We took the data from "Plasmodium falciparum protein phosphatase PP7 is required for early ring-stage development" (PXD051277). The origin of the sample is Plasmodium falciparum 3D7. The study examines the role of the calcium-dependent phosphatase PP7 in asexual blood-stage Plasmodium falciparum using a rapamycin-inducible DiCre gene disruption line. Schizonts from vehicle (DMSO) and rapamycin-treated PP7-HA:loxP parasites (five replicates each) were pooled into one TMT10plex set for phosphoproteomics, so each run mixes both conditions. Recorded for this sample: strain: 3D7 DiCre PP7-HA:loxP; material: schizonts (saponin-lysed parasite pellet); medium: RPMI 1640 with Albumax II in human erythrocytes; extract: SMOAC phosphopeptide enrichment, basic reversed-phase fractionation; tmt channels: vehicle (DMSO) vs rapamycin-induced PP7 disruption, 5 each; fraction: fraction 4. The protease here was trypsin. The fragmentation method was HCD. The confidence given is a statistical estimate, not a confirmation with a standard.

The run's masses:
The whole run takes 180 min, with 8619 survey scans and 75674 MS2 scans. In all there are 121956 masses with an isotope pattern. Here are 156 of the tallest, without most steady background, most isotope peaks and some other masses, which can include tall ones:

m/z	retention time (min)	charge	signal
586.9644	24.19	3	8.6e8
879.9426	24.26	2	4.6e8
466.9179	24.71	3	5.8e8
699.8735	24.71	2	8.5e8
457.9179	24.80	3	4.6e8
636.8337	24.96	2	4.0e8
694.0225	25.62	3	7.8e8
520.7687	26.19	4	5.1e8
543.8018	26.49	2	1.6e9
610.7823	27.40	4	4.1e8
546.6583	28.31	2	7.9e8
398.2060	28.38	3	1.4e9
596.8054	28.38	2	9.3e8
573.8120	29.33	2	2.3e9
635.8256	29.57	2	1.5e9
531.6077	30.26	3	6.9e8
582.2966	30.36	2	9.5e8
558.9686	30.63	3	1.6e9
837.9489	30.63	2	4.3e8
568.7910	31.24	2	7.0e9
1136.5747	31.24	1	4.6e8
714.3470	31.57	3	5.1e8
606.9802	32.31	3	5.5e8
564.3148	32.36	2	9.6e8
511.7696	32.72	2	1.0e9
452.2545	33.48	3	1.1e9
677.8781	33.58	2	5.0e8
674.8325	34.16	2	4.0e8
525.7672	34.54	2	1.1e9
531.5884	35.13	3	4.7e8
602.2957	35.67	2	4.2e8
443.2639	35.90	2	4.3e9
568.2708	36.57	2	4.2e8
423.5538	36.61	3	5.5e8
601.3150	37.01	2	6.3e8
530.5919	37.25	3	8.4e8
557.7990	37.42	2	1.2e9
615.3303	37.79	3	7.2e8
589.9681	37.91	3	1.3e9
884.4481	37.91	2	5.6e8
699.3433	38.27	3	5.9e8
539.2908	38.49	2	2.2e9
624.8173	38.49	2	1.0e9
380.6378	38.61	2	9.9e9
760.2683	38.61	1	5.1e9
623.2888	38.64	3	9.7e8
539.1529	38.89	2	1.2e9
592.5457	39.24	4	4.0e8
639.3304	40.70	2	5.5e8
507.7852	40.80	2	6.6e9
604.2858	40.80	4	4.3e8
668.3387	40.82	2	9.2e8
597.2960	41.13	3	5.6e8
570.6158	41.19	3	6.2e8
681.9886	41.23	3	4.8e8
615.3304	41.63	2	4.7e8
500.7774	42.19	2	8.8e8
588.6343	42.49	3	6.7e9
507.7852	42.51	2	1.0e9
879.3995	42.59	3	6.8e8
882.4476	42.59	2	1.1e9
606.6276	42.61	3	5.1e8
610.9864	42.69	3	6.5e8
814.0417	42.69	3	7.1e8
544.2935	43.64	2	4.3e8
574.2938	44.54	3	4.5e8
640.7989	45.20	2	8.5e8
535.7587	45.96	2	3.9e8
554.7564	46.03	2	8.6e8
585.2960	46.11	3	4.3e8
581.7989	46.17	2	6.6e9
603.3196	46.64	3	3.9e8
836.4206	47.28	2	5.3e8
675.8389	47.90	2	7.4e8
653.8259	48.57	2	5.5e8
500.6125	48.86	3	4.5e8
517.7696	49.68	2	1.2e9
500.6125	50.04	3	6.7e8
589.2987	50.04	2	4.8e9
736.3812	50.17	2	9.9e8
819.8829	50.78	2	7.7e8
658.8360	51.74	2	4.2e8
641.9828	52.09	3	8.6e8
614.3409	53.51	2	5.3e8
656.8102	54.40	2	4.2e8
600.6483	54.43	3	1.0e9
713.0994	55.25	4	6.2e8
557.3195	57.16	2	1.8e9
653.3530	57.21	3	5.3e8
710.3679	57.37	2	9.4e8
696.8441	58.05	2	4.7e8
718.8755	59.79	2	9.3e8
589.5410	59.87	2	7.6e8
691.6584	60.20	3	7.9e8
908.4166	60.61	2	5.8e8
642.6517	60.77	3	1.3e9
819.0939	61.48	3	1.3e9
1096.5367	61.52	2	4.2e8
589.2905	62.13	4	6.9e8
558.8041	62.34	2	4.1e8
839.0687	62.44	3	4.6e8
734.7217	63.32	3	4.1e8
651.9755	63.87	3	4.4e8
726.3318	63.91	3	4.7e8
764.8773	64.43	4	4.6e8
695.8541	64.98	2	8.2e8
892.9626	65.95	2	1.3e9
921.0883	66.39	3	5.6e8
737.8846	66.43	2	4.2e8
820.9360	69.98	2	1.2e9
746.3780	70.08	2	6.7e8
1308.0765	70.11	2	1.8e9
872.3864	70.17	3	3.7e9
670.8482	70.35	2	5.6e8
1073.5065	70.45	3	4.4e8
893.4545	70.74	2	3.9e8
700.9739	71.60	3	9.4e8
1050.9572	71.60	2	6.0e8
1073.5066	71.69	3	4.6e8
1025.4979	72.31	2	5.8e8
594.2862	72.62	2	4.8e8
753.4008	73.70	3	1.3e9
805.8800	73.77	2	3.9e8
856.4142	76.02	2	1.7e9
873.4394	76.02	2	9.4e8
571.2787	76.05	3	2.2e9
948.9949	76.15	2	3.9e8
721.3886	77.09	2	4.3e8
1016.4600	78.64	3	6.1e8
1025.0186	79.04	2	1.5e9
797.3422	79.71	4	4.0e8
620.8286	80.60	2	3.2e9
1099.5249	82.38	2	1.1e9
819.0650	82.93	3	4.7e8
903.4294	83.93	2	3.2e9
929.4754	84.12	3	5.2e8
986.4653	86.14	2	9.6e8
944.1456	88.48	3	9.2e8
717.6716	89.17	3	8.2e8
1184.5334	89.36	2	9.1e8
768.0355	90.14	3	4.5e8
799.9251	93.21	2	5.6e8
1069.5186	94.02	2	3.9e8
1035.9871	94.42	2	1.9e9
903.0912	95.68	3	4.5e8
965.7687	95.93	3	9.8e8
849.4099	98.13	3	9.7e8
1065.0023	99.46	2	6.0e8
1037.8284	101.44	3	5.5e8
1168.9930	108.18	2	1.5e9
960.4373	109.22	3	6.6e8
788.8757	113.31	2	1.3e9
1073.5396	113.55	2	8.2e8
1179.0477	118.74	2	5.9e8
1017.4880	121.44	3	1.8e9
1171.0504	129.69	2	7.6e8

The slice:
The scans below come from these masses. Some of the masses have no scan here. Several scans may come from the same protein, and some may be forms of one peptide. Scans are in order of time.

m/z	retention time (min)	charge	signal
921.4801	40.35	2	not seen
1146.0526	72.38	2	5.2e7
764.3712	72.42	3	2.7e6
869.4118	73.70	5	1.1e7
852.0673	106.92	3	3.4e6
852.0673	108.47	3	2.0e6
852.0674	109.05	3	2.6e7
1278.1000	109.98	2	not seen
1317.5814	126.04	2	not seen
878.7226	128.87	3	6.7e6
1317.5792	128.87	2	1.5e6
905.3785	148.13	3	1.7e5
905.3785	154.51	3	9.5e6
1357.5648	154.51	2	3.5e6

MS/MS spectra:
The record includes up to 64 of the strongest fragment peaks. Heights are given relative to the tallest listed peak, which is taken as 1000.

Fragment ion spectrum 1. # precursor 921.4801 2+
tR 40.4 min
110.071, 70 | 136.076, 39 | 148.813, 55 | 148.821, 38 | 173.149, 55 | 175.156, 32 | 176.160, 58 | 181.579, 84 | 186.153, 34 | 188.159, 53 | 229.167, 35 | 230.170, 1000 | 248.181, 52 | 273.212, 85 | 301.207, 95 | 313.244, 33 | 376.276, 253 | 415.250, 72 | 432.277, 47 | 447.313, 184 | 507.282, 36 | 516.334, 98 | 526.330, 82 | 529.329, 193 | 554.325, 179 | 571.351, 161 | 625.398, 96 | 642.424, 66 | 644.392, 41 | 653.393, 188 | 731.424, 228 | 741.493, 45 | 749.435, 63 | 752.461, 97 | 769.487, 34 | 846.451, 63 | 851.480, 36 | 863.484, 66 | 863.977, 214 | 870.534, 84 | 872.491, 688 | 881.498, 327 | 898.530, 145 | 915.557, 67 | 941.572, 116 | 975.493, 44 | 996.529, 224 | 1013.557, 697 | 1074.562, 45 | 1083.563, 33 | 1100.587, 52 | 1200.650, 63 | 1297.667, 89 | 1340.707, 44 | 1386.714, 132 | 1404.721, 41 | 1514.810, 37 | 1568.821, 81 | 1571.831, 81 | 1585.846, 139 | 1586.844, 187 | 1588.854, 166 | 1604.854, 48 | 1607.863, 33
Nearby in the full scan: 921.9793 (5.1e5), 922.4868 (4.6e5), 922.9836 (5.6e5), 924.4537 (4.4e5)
Top hit: (tmt)-ANRVVEDSQS(ph)AK(tmt), 99%
Source protein: Eukaryotic translation initiation factor 3 subunit C (PF3D7_1206200, Q8I5Y3)
Fragment ions: tag ion = 230.170, a1 = 273.212, b1 = 301.207, y1 = 376.276, b2 = 415.250, y2 = 447.313, b7++ = 507.282, y3-H3PO4 = 516.334, b3-NH3 = 554.325, b3 = 571.351, y4-H3PO4 = 644.392, b4-NH3 = 653.393, y5-H3PO4 = 731.424, a5 = 741.493, b5-NH3 = 752.461, b5 = 769.487, y6-H3PO4 = 846.451, a6 = 870.534, p-H3PO4++ = 872.491, b6-NH3 = 881.498, b6 = 898.530, y7-H3PO4 = 975.493, b7-NH3 = 996.529, b7 = 1013.557, y8-H3PO4 = 1074.562, b8-NH3 = 1083.563, b8 = 1100.587, b10-H3PO4 = 1297.667

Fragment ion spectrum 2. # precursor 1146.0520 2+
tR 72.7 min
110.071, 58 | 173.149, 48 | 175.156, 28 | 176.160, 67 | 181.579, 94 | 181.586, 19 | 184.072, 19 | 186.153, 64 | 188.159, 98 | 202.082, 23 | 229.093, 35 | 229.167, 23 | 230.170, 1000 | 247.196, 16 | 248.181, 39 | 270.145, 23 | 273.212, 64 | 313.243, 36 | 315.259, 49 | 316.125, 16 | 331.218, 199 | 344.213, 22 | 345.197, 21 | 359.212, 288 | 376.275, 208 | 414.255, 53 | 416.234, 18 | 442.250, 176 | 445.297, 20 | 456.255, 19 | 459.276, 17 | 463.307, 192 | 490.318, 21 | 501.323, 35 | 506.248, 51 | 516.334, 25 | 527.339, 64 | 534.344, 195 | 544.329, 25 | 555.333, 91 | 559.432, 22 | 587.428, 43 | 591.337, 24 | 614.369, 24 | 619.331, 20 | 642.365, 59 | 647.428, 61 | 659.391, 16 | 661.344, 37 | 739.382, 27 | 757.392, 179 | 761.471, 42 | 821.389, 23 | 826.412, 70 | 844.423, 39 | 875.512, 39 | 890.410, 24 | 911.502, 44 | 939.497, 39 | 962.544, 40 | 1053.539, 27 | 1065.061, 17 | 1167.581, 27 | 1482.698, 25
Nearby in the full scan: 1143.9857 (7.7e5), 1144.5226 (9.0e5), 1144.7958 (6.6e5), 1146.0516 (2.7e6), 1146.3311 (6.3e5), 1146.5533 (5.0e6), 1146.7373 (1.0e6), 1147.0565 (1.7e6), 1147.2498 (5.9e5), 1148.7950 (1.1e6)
Top hit: (tmt)-EM(ox)LSDS(ph)LNNSNNIASK(tmt), 90% or (tmt)-EM(ox)LS(ph)DSLNNSNNIASK(tmt), 5%
Source protein: Eukaryotic translation initiation factor 3 subunit C (PF3D7_1206200, Q8I5Y3)
Fragment ions under the best match: tag ion = 230.170, NNS internal = 316.125, a1 = 331.218, b1 = 359.212, y1 = 376.275, b2-CH4SO = 442.250, y2-H2O = 445.297, y2 = 463.307, b2 = 506.248, y3-H2O = 516.334, y3 = 534.344, b3-CH4SO = 555.333, a3 = 591.337, b3 = 619.331, b4-CH4SO = 642.365, y4 = 647.428, b5-CH4SO = 757.392, y5 = 761.471, b5 = 821.389, y6 = 875.512, b6-H3PO4 = 890.410, y7 = 962.544

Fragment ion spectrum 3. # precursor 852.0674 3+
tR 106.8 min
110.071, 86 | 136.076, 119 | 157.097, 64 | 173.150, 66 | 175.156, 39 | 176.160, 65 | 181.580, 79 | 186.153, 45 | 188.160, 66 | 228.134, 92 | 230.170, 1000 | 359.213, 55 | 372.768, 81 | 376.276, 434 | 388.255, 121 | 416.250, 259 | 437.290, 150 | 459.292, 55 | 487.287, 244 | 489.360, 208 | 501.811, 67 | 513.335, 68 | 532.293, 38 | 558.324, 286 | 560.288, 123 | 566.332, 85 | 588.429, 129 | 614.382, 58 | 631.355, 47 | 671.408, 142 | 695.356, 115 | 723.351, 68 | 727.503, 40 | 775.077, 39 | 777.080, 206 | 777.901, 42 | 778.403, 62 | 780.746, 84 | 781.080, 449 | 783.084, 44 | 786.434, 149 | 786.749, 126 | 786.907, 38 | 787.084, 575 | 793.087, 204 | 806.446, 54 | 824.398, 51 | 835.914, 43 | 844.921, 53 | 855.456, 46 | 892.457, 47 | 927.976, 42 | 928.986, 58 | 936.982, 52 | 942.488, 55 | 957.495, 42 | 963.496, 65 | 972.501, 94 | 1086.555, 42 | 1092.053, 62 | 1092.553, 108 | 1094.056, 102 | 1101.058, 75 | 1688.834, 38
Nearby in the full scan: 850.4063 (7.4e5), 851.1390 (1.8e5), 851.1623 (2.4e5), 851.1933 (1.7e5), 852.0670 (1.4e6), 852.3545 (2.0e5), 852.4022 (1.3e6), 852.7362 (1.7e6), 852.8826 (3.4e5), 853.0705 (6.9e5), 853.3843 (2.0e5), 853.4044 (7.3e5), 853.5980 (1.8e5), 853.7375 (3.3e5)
Top hit: (tmt)-WAAIDS(ph)SSS(ph)EEEERVIK(tmt), 30% or (tmt)-WAAIDS(ph)SS(ph)SEEEERVIK(tmt), 25% or (tmt)-WAAIDSS(ph)S(ph)SEEEERVIK(tmt), 15% or (tmt)-WAAIDSSS(ph)S(ph)EEEERVIK(tmt), 10%
Source protein: Eukaryotic translation initiation factor 3 subunit C (PF3D7_1206200, Q8I5Y3)
Fragment ions under the best match: tag ion = 230.170, y4++ = 372.768, y1 = 376.276, a1 = 388.255, b1 = 416.250, y5++ = 437.290, a2 = 459.292, b2 = 487.287, y2 = 489.360, y6++ = 501.811, b3 = 558.324, y7++ = 566.332, y3 = 588.429, b4 = 671.408, y4-NH3 = 727.503, b5 = 786.434, b6-H3PO4 = 855.456, b7-H3PO4 = 942.488

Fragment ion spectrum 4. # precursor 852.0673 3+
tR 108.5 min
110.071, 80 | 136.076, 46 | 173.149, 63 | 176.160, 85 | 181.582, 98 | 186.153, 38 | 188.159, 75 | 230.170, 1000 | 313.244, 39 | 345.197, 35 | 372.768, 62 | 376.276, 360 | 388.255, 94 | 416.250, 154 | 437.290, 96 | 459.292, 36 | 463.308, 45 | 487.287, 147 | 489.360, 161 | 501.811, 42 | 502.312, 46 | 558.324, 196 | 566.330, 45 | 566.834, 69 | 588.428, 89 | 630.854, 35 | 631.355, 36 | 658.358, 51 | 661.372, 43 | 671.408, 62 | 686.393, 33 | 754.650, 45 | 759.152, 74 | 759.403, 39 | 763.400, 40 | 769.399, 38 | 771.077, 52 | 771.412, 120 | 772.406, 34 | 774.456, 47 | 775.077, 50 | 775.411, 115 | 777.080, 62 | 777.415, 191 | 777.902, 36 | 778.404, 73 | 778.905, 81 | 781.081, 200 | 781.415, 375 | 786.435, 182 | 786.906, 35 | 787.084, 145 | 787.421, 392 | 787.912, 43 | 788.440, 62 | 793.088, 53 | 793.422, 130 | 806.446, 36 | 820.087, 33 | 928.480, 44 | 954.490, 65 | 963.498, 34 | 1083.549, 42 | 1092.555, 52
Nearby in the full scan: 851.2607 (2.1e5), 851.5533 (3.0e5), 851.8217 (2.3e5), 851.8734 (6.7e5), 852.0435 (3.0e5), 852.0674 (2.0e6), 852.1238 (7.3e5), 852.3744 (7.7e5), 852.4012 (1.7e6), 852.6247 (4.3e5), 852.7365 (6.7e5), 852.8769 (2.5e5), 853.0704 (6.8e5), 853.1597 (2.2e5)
Top hit: (tmt)-WAAIDS(ph)S(ph)SSEEEERVIK(tmt), 25% or (tmt)-WAAIDS(ph)SSS(ph)EEEERVIK(tmt), 20% or (tmt)-WAAIDS(ph)SS(ph)SEEEERVIK(tmt), 15% or (tmt)-WAAIDSS(ph)S(ph)SEEEERVIK(tmt), 10%
Source protein: Eukaryotic translation initiation factor 3 subunit C (PF3D7_1206200, Q8I5Y3), if the peptide is right
Fragment ions under the best match: tag ion = 230.170, y4++ = 372.768, y1 = 376.276, a1 = 388.255, b1 = 416.250, y5++ = 437.290, a2 = 459.292, b2 = 487.287, y2 = 489.360, y6++ = 501.811, y6++ M+1 = 502.312, b3 = 558.324, y7++ = 566.330, y3 = 588.428, y8++ = 630.854, y8++ M+1 = 631.355, b4 = 671.408, b5 = 786.435

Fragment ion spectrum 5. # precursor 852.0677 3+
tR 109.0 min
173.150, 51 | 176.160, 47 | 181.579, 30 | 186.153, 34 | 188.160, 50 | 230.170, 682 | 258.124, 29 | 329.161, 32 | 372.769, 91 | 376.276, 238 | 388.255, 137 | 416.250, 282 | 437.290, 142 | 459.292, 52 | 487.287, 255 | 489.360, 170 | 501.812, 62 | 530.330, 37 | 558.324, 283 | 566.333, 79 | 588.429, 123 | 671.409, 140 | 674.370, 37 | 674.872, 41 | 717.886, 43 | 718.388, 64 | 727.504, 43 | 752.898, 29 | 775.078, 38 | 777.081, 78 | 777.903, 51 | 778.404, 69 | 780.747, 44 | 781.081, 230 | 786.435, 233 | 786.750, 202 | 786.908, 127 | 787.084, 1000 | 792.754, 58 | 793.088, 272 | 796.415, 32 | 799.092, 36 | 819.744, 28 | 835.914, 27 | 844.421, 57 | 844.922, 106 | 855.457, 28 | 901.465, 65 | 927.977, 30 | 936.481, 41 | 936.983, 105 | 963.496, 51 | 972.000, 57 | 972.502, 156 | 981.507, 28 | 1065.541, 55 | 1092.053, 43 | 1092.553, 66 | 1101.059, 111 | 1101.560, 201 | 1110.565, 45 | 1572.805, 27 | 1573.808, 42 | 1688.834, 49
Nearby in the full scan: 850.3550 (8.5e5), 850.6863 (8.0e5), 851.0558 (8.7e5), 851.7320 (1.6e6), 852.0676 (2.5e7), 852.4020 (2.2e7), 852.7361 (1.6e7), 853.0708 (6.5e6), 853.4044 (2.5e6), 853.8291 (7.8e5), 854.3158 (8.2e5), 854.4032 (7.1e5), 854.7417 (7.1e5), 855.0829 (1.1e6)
Top hit: (tmt)-WAAIDS(ph)S(ph)SSEEEERVIK(tmt), 75% or (tmt)-WAAIDS(ph)SS(ph)SEEEERVIK(tmt), 10% or (tmt)-WAAIDSS(ph)S(ph)SEEEERVIK(tmt), 5%
Source protein: Eukaryotic translation initiation factor 3 subunit C (PF3D7_1206200, Q8I5Y3)
Fragment ions under the best match: tag ion = 230.170, y4++ = 372.769, y1 = 376.276, a1 = 388.255, b1 = 416.250, y5++ = 437.290, a2 = 459.292, b2 = 487.287, y2 = 489.360, y6++ = 501.812, a3 = 530.330, b3 = 558.324, y7++ = 566.333, y3 = 588.429, b4 = 671.409, y9++ = 674.370, y9++ M+1 = 674.872, y10++ = 717.886, y10++ M+1 = 718.388, y4-NH3 = 727.504, b5 = 786.435, b6-H3PO4 = 855.457

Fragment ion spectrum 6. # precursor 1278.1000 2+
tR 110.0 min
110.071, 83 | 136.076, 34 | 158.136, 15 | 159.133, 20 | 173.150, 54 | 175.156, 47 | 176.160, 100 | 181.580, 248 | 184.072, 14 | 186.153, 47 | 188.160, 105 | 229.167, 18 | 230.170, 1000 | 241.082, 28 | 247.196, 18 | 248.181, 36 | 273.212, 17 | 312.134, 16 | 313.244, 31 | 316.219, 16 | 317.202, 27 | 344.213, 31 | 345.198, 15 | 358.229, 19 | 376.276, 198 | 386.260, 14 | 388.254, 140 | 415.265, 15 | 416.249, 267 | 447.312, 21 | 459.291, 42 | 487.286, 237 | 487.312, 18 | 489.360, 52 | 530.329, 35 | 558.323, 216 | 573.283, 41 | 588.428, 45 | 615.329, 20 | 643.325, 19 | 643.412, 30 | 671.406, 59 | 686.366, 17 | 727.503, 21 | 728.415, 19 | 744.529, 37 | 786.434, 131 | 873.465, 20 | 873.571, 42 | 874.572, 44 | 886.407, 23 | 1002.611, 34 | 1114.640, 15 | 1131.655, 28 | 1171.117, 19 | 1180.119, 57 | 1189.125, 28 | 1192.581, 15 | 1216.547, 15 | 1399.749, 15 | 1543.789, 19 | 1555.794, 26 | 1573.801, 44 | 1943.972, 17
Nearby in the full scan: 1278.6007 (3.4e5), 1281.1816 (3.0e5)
Top hit: (tmt)-WAAIDSS(ph)S(ph)SEEEERVIK(tmt) isolated at M+1, 35% or (tmt)-WAAIDSS(ph)SS(ph)EEEERVIK(tmt) isolated at M+1, 25% or (tmt)-WAAIDSSS(ph)S(ph)EEEERVIK(tmt) isolated at M+1, 25%
Source protein: Eukaryotic translation initiation factor 3 subunit C (PF3D7_1206200, Q8I5Y3)
Fragment ions under the best match: tag ion = 230.170, y1 = 376.276, a1 = 388.254, b1 = 416.249, a2 = 459.291, b2 = 487.286, y2 = 489.360, a3 = 530.329, b3 = 558.323, y3 = 588.428, a4 = 643.412, b4 = 671.406, y4-NH3 = 727.503, y4 = 744.529, b5 = 786.434, b6 = 873.465, y5 = 873.571, y5 M+1 = 874.572, y6 = 1002.611, y7-NH3 = 1114.640, y7 = 1131.655

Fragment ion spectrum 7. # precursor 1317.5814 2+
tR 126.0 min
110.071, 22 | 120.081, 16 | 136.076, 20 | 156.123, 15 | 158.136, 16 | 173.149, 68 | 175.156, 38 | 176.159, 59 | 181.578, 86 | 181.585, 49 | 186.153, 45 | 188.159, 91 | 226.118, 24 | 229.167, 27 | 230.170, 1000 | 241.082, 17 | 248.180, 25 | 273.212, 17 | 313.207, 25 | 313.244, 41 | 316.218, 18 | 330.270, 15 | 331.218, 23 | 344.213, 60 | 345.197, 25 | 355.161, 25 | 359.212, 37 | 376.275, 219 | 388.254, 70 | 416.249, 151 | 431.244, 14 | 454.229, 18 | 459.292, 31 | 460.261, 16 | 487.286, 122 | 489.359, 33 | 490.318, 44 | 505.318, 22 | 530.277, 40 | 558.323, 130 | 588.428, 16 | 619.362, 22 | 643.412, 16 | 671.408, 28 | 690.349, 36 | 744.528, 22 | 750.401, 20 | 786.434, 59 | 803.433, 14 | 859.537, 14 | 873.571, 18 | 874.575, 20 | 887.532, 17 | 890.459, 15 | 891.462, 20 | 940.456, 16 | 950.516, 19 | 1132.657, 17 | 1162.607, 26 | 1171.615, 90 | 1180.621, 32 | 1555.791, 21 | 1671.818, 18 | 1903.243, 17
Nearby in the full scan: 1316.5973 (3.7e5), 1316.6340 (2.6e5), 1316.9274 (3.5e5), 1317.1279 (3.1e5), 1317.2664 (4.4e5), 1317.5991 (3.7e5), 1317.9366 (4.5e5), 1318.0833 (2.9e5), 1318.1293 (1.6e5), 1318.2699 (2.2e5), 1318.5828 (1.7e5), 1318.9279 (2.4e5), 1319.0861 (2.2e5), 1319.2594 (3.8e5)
Top hit: (tmt)-WAAIDS(ph)SS(ph)S(ph)EEEERVIK(tmt), 30% or (tmt)-WAAIDS(ph)S(ph)SS(ph)EEEERVIK(tmt), 30% or (tmt)-WAAIDS(ph)S(ph)S(ph)SEEEERVIK(tmt), 30% or (tmt)-WAAIDSS(ph)S(ph)S(ph)EEEERVIK(tmt), 10%
Source protein: Eukaryotic translation initiation factor 3 subunit C (PF3D7_1206200, Q8I5Y3)
Fragment ions under the best match: tag ion = 230.170, y1 = 376.275, a1 = 388.254, b1 = 416.249, a2 = 459.292, b2 = 487.286, y2 = 489.359, b3 = 558.323, y3 = 588.428, a4 = 643.412, b4 = 671.408, y4 = 744.528, b5 = 786.434, y5 = 873.571, y5 M+1 = 874.575

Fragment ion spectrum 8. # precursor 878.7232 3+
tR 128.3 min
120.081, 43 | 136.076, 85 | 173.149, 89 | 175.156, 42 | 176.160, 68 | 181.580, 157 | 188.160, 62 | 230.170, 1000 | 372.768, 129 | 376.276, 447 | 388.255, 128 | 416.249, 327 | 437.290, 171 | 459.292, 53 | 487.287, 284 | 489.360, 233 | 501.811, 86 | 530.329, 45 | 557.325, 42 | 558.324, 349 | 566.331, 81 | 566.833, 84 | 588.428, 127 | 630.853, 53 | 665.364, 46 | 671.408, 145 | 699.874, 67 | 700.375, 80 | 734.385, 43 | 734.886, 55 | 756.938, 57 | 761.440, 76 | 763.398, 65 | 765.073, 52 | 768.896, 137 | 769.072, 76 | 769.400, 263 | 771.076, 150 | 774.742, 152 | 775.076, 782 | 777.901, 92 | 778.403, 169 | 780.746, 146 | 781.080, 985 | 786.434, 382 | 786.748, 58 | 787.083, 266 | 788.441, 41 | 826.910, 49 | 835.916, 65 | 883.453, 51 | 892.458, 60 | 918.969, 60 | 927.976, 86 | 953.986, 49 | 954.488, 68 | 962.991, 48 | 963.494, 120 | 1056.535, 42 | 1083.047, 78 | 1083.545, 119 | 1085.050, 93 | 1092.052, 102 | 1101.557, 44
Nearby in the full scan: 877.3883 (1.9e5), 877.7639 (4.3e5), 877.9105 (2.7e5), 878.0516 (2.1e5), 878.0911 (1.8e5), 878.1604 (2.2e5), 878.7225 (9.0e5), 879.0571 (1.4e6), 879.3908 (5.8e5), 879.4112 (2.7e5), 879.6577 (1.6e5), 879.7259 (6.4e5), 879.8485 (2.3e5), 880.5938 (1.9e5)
Top hit: (tmt)-WAAIDSS(ph)S(ph)S(ph)EEEERVIK(tmt), 50% or (tmt)-WAAIDS(ph)SS(ph)S(ph)EEEERVIK(tmt), 25% or (tmt)-WAAIDS(ph)S(ph)SS(ph)EEEERVIK(tmt), 20%
Source protein: Eukaryotic translation initiation factor 3 subunit C (PF3D7_1206200, Q8I5Y3)
Fragment ions under the best match: tag ion = 230.170, y4++ = 372.768, y1 = 376.276, a1 = 388.255, b1 = 416.249, y5++ = 437.290, a2 = 459.292, b2 = 487.287, y2 = 489.360, y6++ = 501.811, a3 = 530.329, y7-H2O++ = 557.325, b3 = 558.324, y7++ = 566.331, y7++ M+1 = 566.833, y3 = 588.428, y8++ = 630.853, y9-H3PO4++ = 665.364, b4 = 671.408, b5 = 786.434

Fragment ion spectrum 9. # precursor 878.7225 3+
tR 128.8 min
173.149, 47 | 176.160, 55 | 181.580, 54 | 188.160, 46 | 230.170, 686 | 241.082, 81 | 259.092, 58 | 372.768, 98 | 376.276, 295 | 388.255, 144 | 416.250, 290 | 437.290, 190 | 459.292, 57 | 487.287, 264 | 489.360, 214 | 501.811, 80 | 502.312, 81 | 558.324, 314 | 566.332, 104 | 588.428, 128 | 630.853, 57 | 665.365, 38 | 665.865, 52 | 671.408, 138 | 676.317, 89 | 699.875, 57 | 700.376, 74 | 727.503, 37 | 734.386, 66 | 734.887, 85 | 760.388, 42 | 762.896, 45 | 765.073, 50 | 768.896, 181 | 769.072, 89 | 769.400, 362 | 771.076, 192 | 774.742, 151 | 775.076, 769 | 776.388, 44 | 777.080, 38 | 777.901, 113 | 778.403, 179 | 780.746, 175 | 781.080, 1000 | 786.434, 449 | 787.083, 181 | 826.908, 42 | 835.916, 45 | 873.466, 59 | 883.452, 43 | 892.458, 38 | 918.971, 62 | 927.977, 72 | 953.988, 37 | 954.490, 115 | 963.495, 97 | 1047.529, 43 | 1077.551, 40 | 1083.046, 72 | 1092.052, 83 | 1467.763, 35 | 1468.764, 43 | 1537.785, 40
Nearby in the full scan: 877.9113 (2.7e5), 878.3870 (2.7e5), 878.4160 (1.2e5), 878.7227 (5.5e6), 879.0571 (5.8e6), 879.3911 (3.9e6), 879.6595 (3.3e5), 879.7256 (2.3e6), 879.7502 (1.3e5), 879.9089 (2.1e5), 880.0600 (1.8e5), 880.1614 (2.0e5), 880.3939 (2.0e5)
Top hit: (tmt)-WAAIDSS(ph)S(ph)S(ph)EEEERVIK(tmt), 90%
Source protein: Eukaryotic translation initiation factor 3 subunit C (PF3D7_1206200, Q8I5Y3)
Fragment ions: tag ion = 230.170, y4++ = 372.768, y1 = 376.276, a1 = 388.255, b1 = 416.250, y5++ = 437.290, a2 = 459.292, b2 = 487.287, y2 = 489.360, y6++ = 501.811, y6++ M+1 = 502.312, b3 = 558.324, y7++ = 566.332, y3 = 588.428, y8++ = 630.853, y9-H3PO4++ = 665.365, y9-H3PO4++ M+1 = 665.865, b4 = 671.408, y4-NH3 = 727.503, b5 = 786.434, b6 = 873.466

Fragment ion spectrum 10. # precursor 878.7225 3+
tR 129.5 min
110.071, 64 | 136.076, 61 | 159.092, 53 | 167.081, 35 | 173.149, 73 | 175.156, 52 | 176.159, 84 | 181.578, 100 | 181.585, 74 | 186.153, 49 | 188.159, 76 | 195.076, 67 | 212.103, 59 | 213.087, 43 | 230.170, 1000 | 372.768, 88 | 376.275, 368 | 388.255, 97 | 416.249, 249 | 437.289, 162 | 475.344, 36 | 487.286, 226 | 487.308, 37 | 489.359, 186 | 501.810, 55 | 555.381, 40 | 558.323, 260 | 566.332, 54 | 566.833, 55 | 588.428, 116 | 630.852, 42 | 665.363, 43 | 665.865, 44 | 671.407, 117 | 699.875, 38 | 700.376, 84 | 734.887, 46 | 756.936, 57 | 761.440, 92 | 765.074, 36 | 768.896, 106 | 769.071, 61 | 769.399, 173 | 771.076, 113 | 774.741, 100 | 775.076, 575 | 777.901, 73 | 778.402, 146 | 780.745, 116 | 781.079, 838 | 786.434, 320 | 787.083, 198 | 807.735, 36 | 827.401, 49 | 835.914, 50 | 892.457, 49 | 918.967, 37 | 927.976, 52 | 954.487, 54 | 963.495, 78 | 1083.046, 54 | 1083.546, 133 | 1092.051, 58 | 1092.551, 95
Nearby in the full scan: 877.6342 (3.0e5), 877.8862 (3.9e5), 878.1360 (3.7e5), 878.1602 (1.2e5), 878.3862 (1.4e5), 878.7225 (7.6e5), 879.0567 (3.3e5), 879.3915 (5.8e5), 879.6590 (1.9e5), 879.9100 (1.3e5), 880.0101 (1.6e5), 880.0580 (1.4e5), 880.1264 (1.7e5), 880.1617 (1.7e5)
Top hit: (tmt)-WAAIDS(ph)SS(ph)S(ph)EEEERVIK(tmt), 35% or (tmt)-WAAIDS(ph)S(ph)SS(ph)EEEERVIK(tmt), 30% or (tmt)-WAAIDSS(ph)S(ph)S(ph)EEEERVIK(tmt), 25%
Source protein: Eukaryotic translation initiation factor 3 subunit C (PF3D7_1206200, Q8I5Y3)
Fragment ions under the best match: immonium W = 159.092, tag ion = 230.170, y4++ = 372.768, y1 = 376.275, a1 = 388.255, b1 = 416.249, y5++ = 437.289, b2 = 487.286, y2 = 489.359, y6++ = 501.810, b3 = 558.323, y7++ = 566.332, y7++ M+1 = 566.833, y3 = 588.428, y8++ = 630.852, y9-H3PO4++ = 665.363, y9-H3PO4++ M+1 = 665.865, b4 = 671.407, b5 = 786.434

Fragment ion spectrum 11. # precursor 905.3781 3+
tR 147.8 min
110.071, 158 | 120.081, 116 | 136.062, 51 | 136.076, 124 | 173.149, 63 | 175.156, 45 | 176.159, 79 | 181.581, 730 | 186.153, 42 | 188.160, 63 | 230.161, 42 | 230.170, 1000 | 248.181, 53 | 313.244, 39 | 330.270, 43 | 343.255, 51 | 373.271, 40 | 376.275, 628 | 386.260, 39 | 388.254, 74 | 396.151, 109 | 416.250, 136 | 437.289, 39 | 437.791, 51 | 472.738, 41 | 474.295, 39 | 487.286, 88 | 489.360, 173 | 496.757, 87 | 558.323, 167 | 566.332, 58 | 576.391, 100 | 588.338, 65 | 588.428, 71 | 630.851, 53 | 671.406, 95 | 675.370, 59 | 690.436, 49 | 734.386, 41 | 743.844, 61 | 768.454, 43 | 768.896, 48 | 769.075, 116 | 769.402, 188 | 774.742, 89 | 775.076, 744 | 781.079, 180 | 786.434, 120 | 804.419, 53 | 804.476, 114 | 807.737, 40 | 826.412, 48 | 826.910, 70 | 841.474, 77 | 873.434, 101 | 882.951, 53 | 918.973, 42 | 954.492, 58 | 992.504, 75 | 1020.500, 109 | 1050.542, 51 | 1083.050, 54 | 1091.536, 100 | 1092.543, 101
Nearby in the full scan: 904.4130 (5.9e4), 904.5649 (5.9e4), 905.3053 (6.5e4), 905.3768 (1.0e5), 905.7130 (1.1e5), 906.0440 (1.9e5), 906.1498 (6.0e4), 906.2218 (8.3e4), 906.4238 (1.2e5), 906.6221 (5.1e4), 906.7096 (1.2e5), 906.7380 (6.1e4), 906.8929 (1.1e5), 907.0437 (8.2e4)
Compared with scan 9, this peptide measures about 79.97 Da heavier. The peaks in common include scan 9's b4, b5, y1, y2, y3, y5++, y7++ and y8++.
Top hit: (tmt)-WAAIDS(ph)S(ph)S(ph)S(ph)EEEERVIK(tmt), 98%
Source protein: Eukaryotic translation initiation factor 3 subunit C (PF3D7_1206200, Q8I5Y3)
Fragment ions: tag ion = 230.170, y1 = 376.275, a1 = 388.254, b1 = 416.250, y5++ = 437.289, b2 = 487.286, y2 = 489.360, b3 = 558.323, y7++ = 566.332, y3 = 588.428, y8++ = 630.851, b4 = 671.406, b5 = 786.434

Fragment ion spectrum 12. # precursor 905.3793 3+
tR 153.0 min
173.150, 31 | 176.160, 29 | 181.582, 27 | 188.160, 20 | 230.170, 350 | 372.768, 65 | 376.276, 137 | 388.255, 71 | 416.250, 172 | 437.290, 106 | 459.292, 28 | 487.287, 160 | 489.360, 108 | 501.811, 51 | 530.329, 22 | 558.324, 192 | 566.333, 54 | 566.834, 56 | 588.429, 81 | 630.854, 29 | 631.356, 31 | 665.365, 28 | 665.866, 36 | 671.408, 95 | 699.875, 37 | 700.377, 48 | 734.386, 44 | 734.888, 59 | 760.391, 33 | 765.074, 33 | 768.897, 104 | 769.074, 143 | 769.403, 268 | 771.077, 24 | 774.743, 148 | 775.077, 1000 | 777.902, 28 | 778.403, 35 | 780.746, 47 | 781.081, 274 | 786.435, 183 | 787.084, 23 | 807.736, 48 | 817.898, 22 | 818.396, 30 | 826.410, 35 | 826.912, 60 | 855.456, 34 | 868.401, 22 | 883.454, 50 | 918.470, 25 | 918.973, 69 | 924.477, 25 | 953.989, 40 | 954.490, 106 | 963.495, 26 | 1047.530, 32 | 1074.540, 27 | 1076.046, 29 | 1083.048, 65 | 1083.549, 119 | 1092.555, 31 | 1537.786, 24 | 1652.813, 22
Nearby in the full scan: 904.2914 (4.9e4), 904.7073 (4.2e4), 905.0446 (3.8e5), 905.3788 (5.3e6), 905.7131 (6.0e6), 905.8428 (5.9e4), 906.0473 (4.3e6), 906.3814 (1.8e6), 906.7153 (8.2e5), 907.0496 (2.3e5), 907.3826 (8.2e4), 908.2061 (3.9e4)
The same precursor as scan 11, but 5 min later. Shared peaks include that scan's b4, b5, y1, y2, y3, y5++, y7++ and y8++.
Top hit: (tmt)-WAAIDS(ph)S(ph)S(ph)S(ph)EEEERVIK(tmt), 99%
Source protein: Eukaryotic translation initiation factor 3 subunit C (PF3D7_1206200, Q8I5Y3)
Fragment ions: tag ion = 230.170, y4++ = 372.768, y1 = 376.276, a1 = 388.255, b1 = 416.250, y5++ = 437.290, a2 = 459.292, b2 = 487.287, y2 = 489.360, y6++ = 501.811, a3 = 530.329, b3 = 558.324, y7++ = 566.333, y7++ M+1 = 566.834, y3 = 588.429, y8++ = 630.854, y8++ M+1 = 631.356, y9-H3PO4++ = 665.365, y9-H3PO4++ M+1 = 665.866, b4 = 671.408, b5 = 786.435, b6-H3PO4 = 855.456

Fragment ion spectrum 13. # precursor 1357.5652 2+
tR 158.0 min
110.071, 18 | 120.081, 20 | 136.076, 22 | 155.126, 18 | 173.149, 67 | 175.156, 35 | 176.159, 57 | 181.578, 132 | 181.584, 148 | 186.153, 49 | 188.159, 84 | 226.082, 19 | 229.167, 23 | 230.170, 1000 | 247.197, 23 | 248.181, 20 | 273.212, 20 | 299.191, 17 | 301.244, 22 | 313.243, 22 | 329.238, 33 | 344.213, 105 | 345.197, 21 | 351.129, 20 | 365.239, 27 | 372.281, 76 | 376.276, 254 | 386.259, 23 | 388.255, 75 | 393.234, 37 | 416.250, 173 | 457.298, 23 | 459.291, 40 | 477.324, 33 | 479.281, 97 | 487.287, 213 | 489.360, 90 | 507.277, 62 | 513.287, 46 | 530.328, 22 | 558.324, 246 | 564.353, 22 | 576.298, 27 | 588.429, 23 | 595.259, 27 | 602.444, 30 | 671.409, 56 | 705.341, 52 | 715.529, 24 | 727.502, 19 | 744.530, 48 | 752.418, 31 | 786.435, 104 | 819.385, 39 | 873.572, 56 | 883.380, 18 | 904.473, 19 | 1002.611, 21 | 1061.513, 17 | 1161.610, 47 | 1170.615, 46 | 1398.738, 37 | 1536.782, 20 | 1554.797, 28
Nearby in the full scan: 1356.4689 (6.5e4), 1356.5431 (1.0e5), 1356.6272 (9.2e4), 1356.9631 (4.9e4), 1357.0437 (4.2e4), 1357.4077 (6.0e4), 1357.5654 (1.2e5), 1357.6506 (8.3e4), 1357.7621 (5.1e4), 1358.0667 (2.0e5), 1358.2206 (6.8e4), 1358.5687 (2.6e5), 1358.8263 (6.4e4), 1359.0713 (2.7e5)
Same neutral mass as scan 12, in a different charge state, but 5 min later. Shared peaks include that scan's b1, b2, b3, b4, b5, y1, y2 and y3.
Top hit: (tmt)-WAAIDS(ph)S(ph)S(ph)S(ph)EEEERVIK(tmt), 95%
Source protein: Eukaryotic translation initiation factor 3 subunit C (PF3D7_1206200, Q8I5Y3)
Fragment ions: tag ion = 230.170, y1 = 376.276, a1 = 388.255, b1 = 416.250, a2 = 459.291, b2 = 487.287, y2 = 489.360, a3 = 530.328, b3 = 558.324, y3 = 588.429, b4 = 671.409, y9-H2O++ = 705.341, y4-NH3 = 727.502, y4 = 744.530, b5 = 786.435, y5 = 873.572, y6 = 1002.611

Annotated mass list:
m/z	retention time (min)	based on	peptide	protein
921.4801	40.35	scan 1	(tmt)-ANRVVEDSQS(ph)AK(tmt)	Eukaryotic translation initiation factor 3 subunit C (Q8I5Y3)
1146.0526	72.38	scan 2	(tmt)-EM(ox)LSDS(ph)LNNSNNIASK(tmt) (site uncertain)	Eukaryotic translation initiation factor 3 subunit C (Q8I5Y3)
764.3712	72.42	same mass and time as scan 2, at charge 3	(tmt)-EM(ox)LSDS(ph)LNNSNNIASK(tmt) (site uncertain)	Eukaryotic translation initiation factor 3 subunit C (Q8I5Y3)
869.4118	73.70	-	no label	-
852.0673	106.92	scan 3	(tmt)-WAAIDS(ph)SSS(ph)EEEERVIK(tmt) (site uncertain)	Eukaryotic translation initiation factor 3 subunit C (Q8I5Y3)
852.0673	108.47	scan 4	(tmt)-WAAIDS(ph)S(ph)SSEEEERVIK(tmt) (only a guess)	Eukaryotic translation initiation factor 3 subunit C (Q8I5Y3), if the peptide is right
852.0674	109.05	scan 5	(tmt)-WAAIDS(ph)S(ph)SSEEEERVIK(tmt) (site uncertain)	Eukaryotic translation initiation factor 3 subunit C (Q8I5Y3)
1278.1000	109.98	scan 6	(tmt)-WAAIDSS(ph)S(ph)SEEEERVIK(tmt) isolated at M+1 (site uncertain)	Eukaryotic translation initiation factor 3 subunit C (Q8I5Y3)
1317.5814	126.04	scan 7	(tmt)-WAAIDS(ph)SS(ph)S(ph)EEEERVIK(tmt) (site uncertain)	Eukaryotic translation initiation factor 3 subunit C (Q8I5Y3)
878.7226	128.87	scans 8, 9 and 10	(tmt)-WAAIDSS(ph)S(ph)S(ph)EEEERVIK(tmt)	Eukaryotic translation initiation factor 3 subunit C (Q8I5Y3)
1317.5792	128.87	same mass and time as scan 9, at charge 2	(tmt)-WAAIDSS(ph)S(ph)S(ph)EEEERVIK(tmt)	Eukaryotic translation initiation factor 3 subunit C (Q8I5Y3)
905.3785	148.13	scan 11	(tmt)-WAAIDS(ph)S(ph)S(ph)S(ph)EEEERVIK(tmt)	Eukaryotic translation initiation factor 3 subunit C (Q8I5Y3)
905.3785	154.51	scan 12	(tmt)-WAAIDS(ph)S(ph)S(ph)S(ph)EEEERVIK(tmt)	Eukaryotic translation initiation factor 3 subunit C (Q8I5Y3)
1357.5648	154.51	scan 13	(tmt)-WAAIDS(ph)S(ph)S(ph)S(ph)EEEERVIK(tmt)	Eukaryotic translation initiation factor 3 subunit C (Q8I5Y3)

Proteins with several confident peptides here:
- Scans 1, 2, 3, 5, 6, 7, 8, 9, 10, 11, 12 and 13: 3 peptides of Eukaryotic translation initiation factor 3 subunit C (PF3D7_1206200, Q8I5Y3). These scans cover residues 40-56, 323-334 and 555-570 of its 984 residues. Scan 4 may belong here too.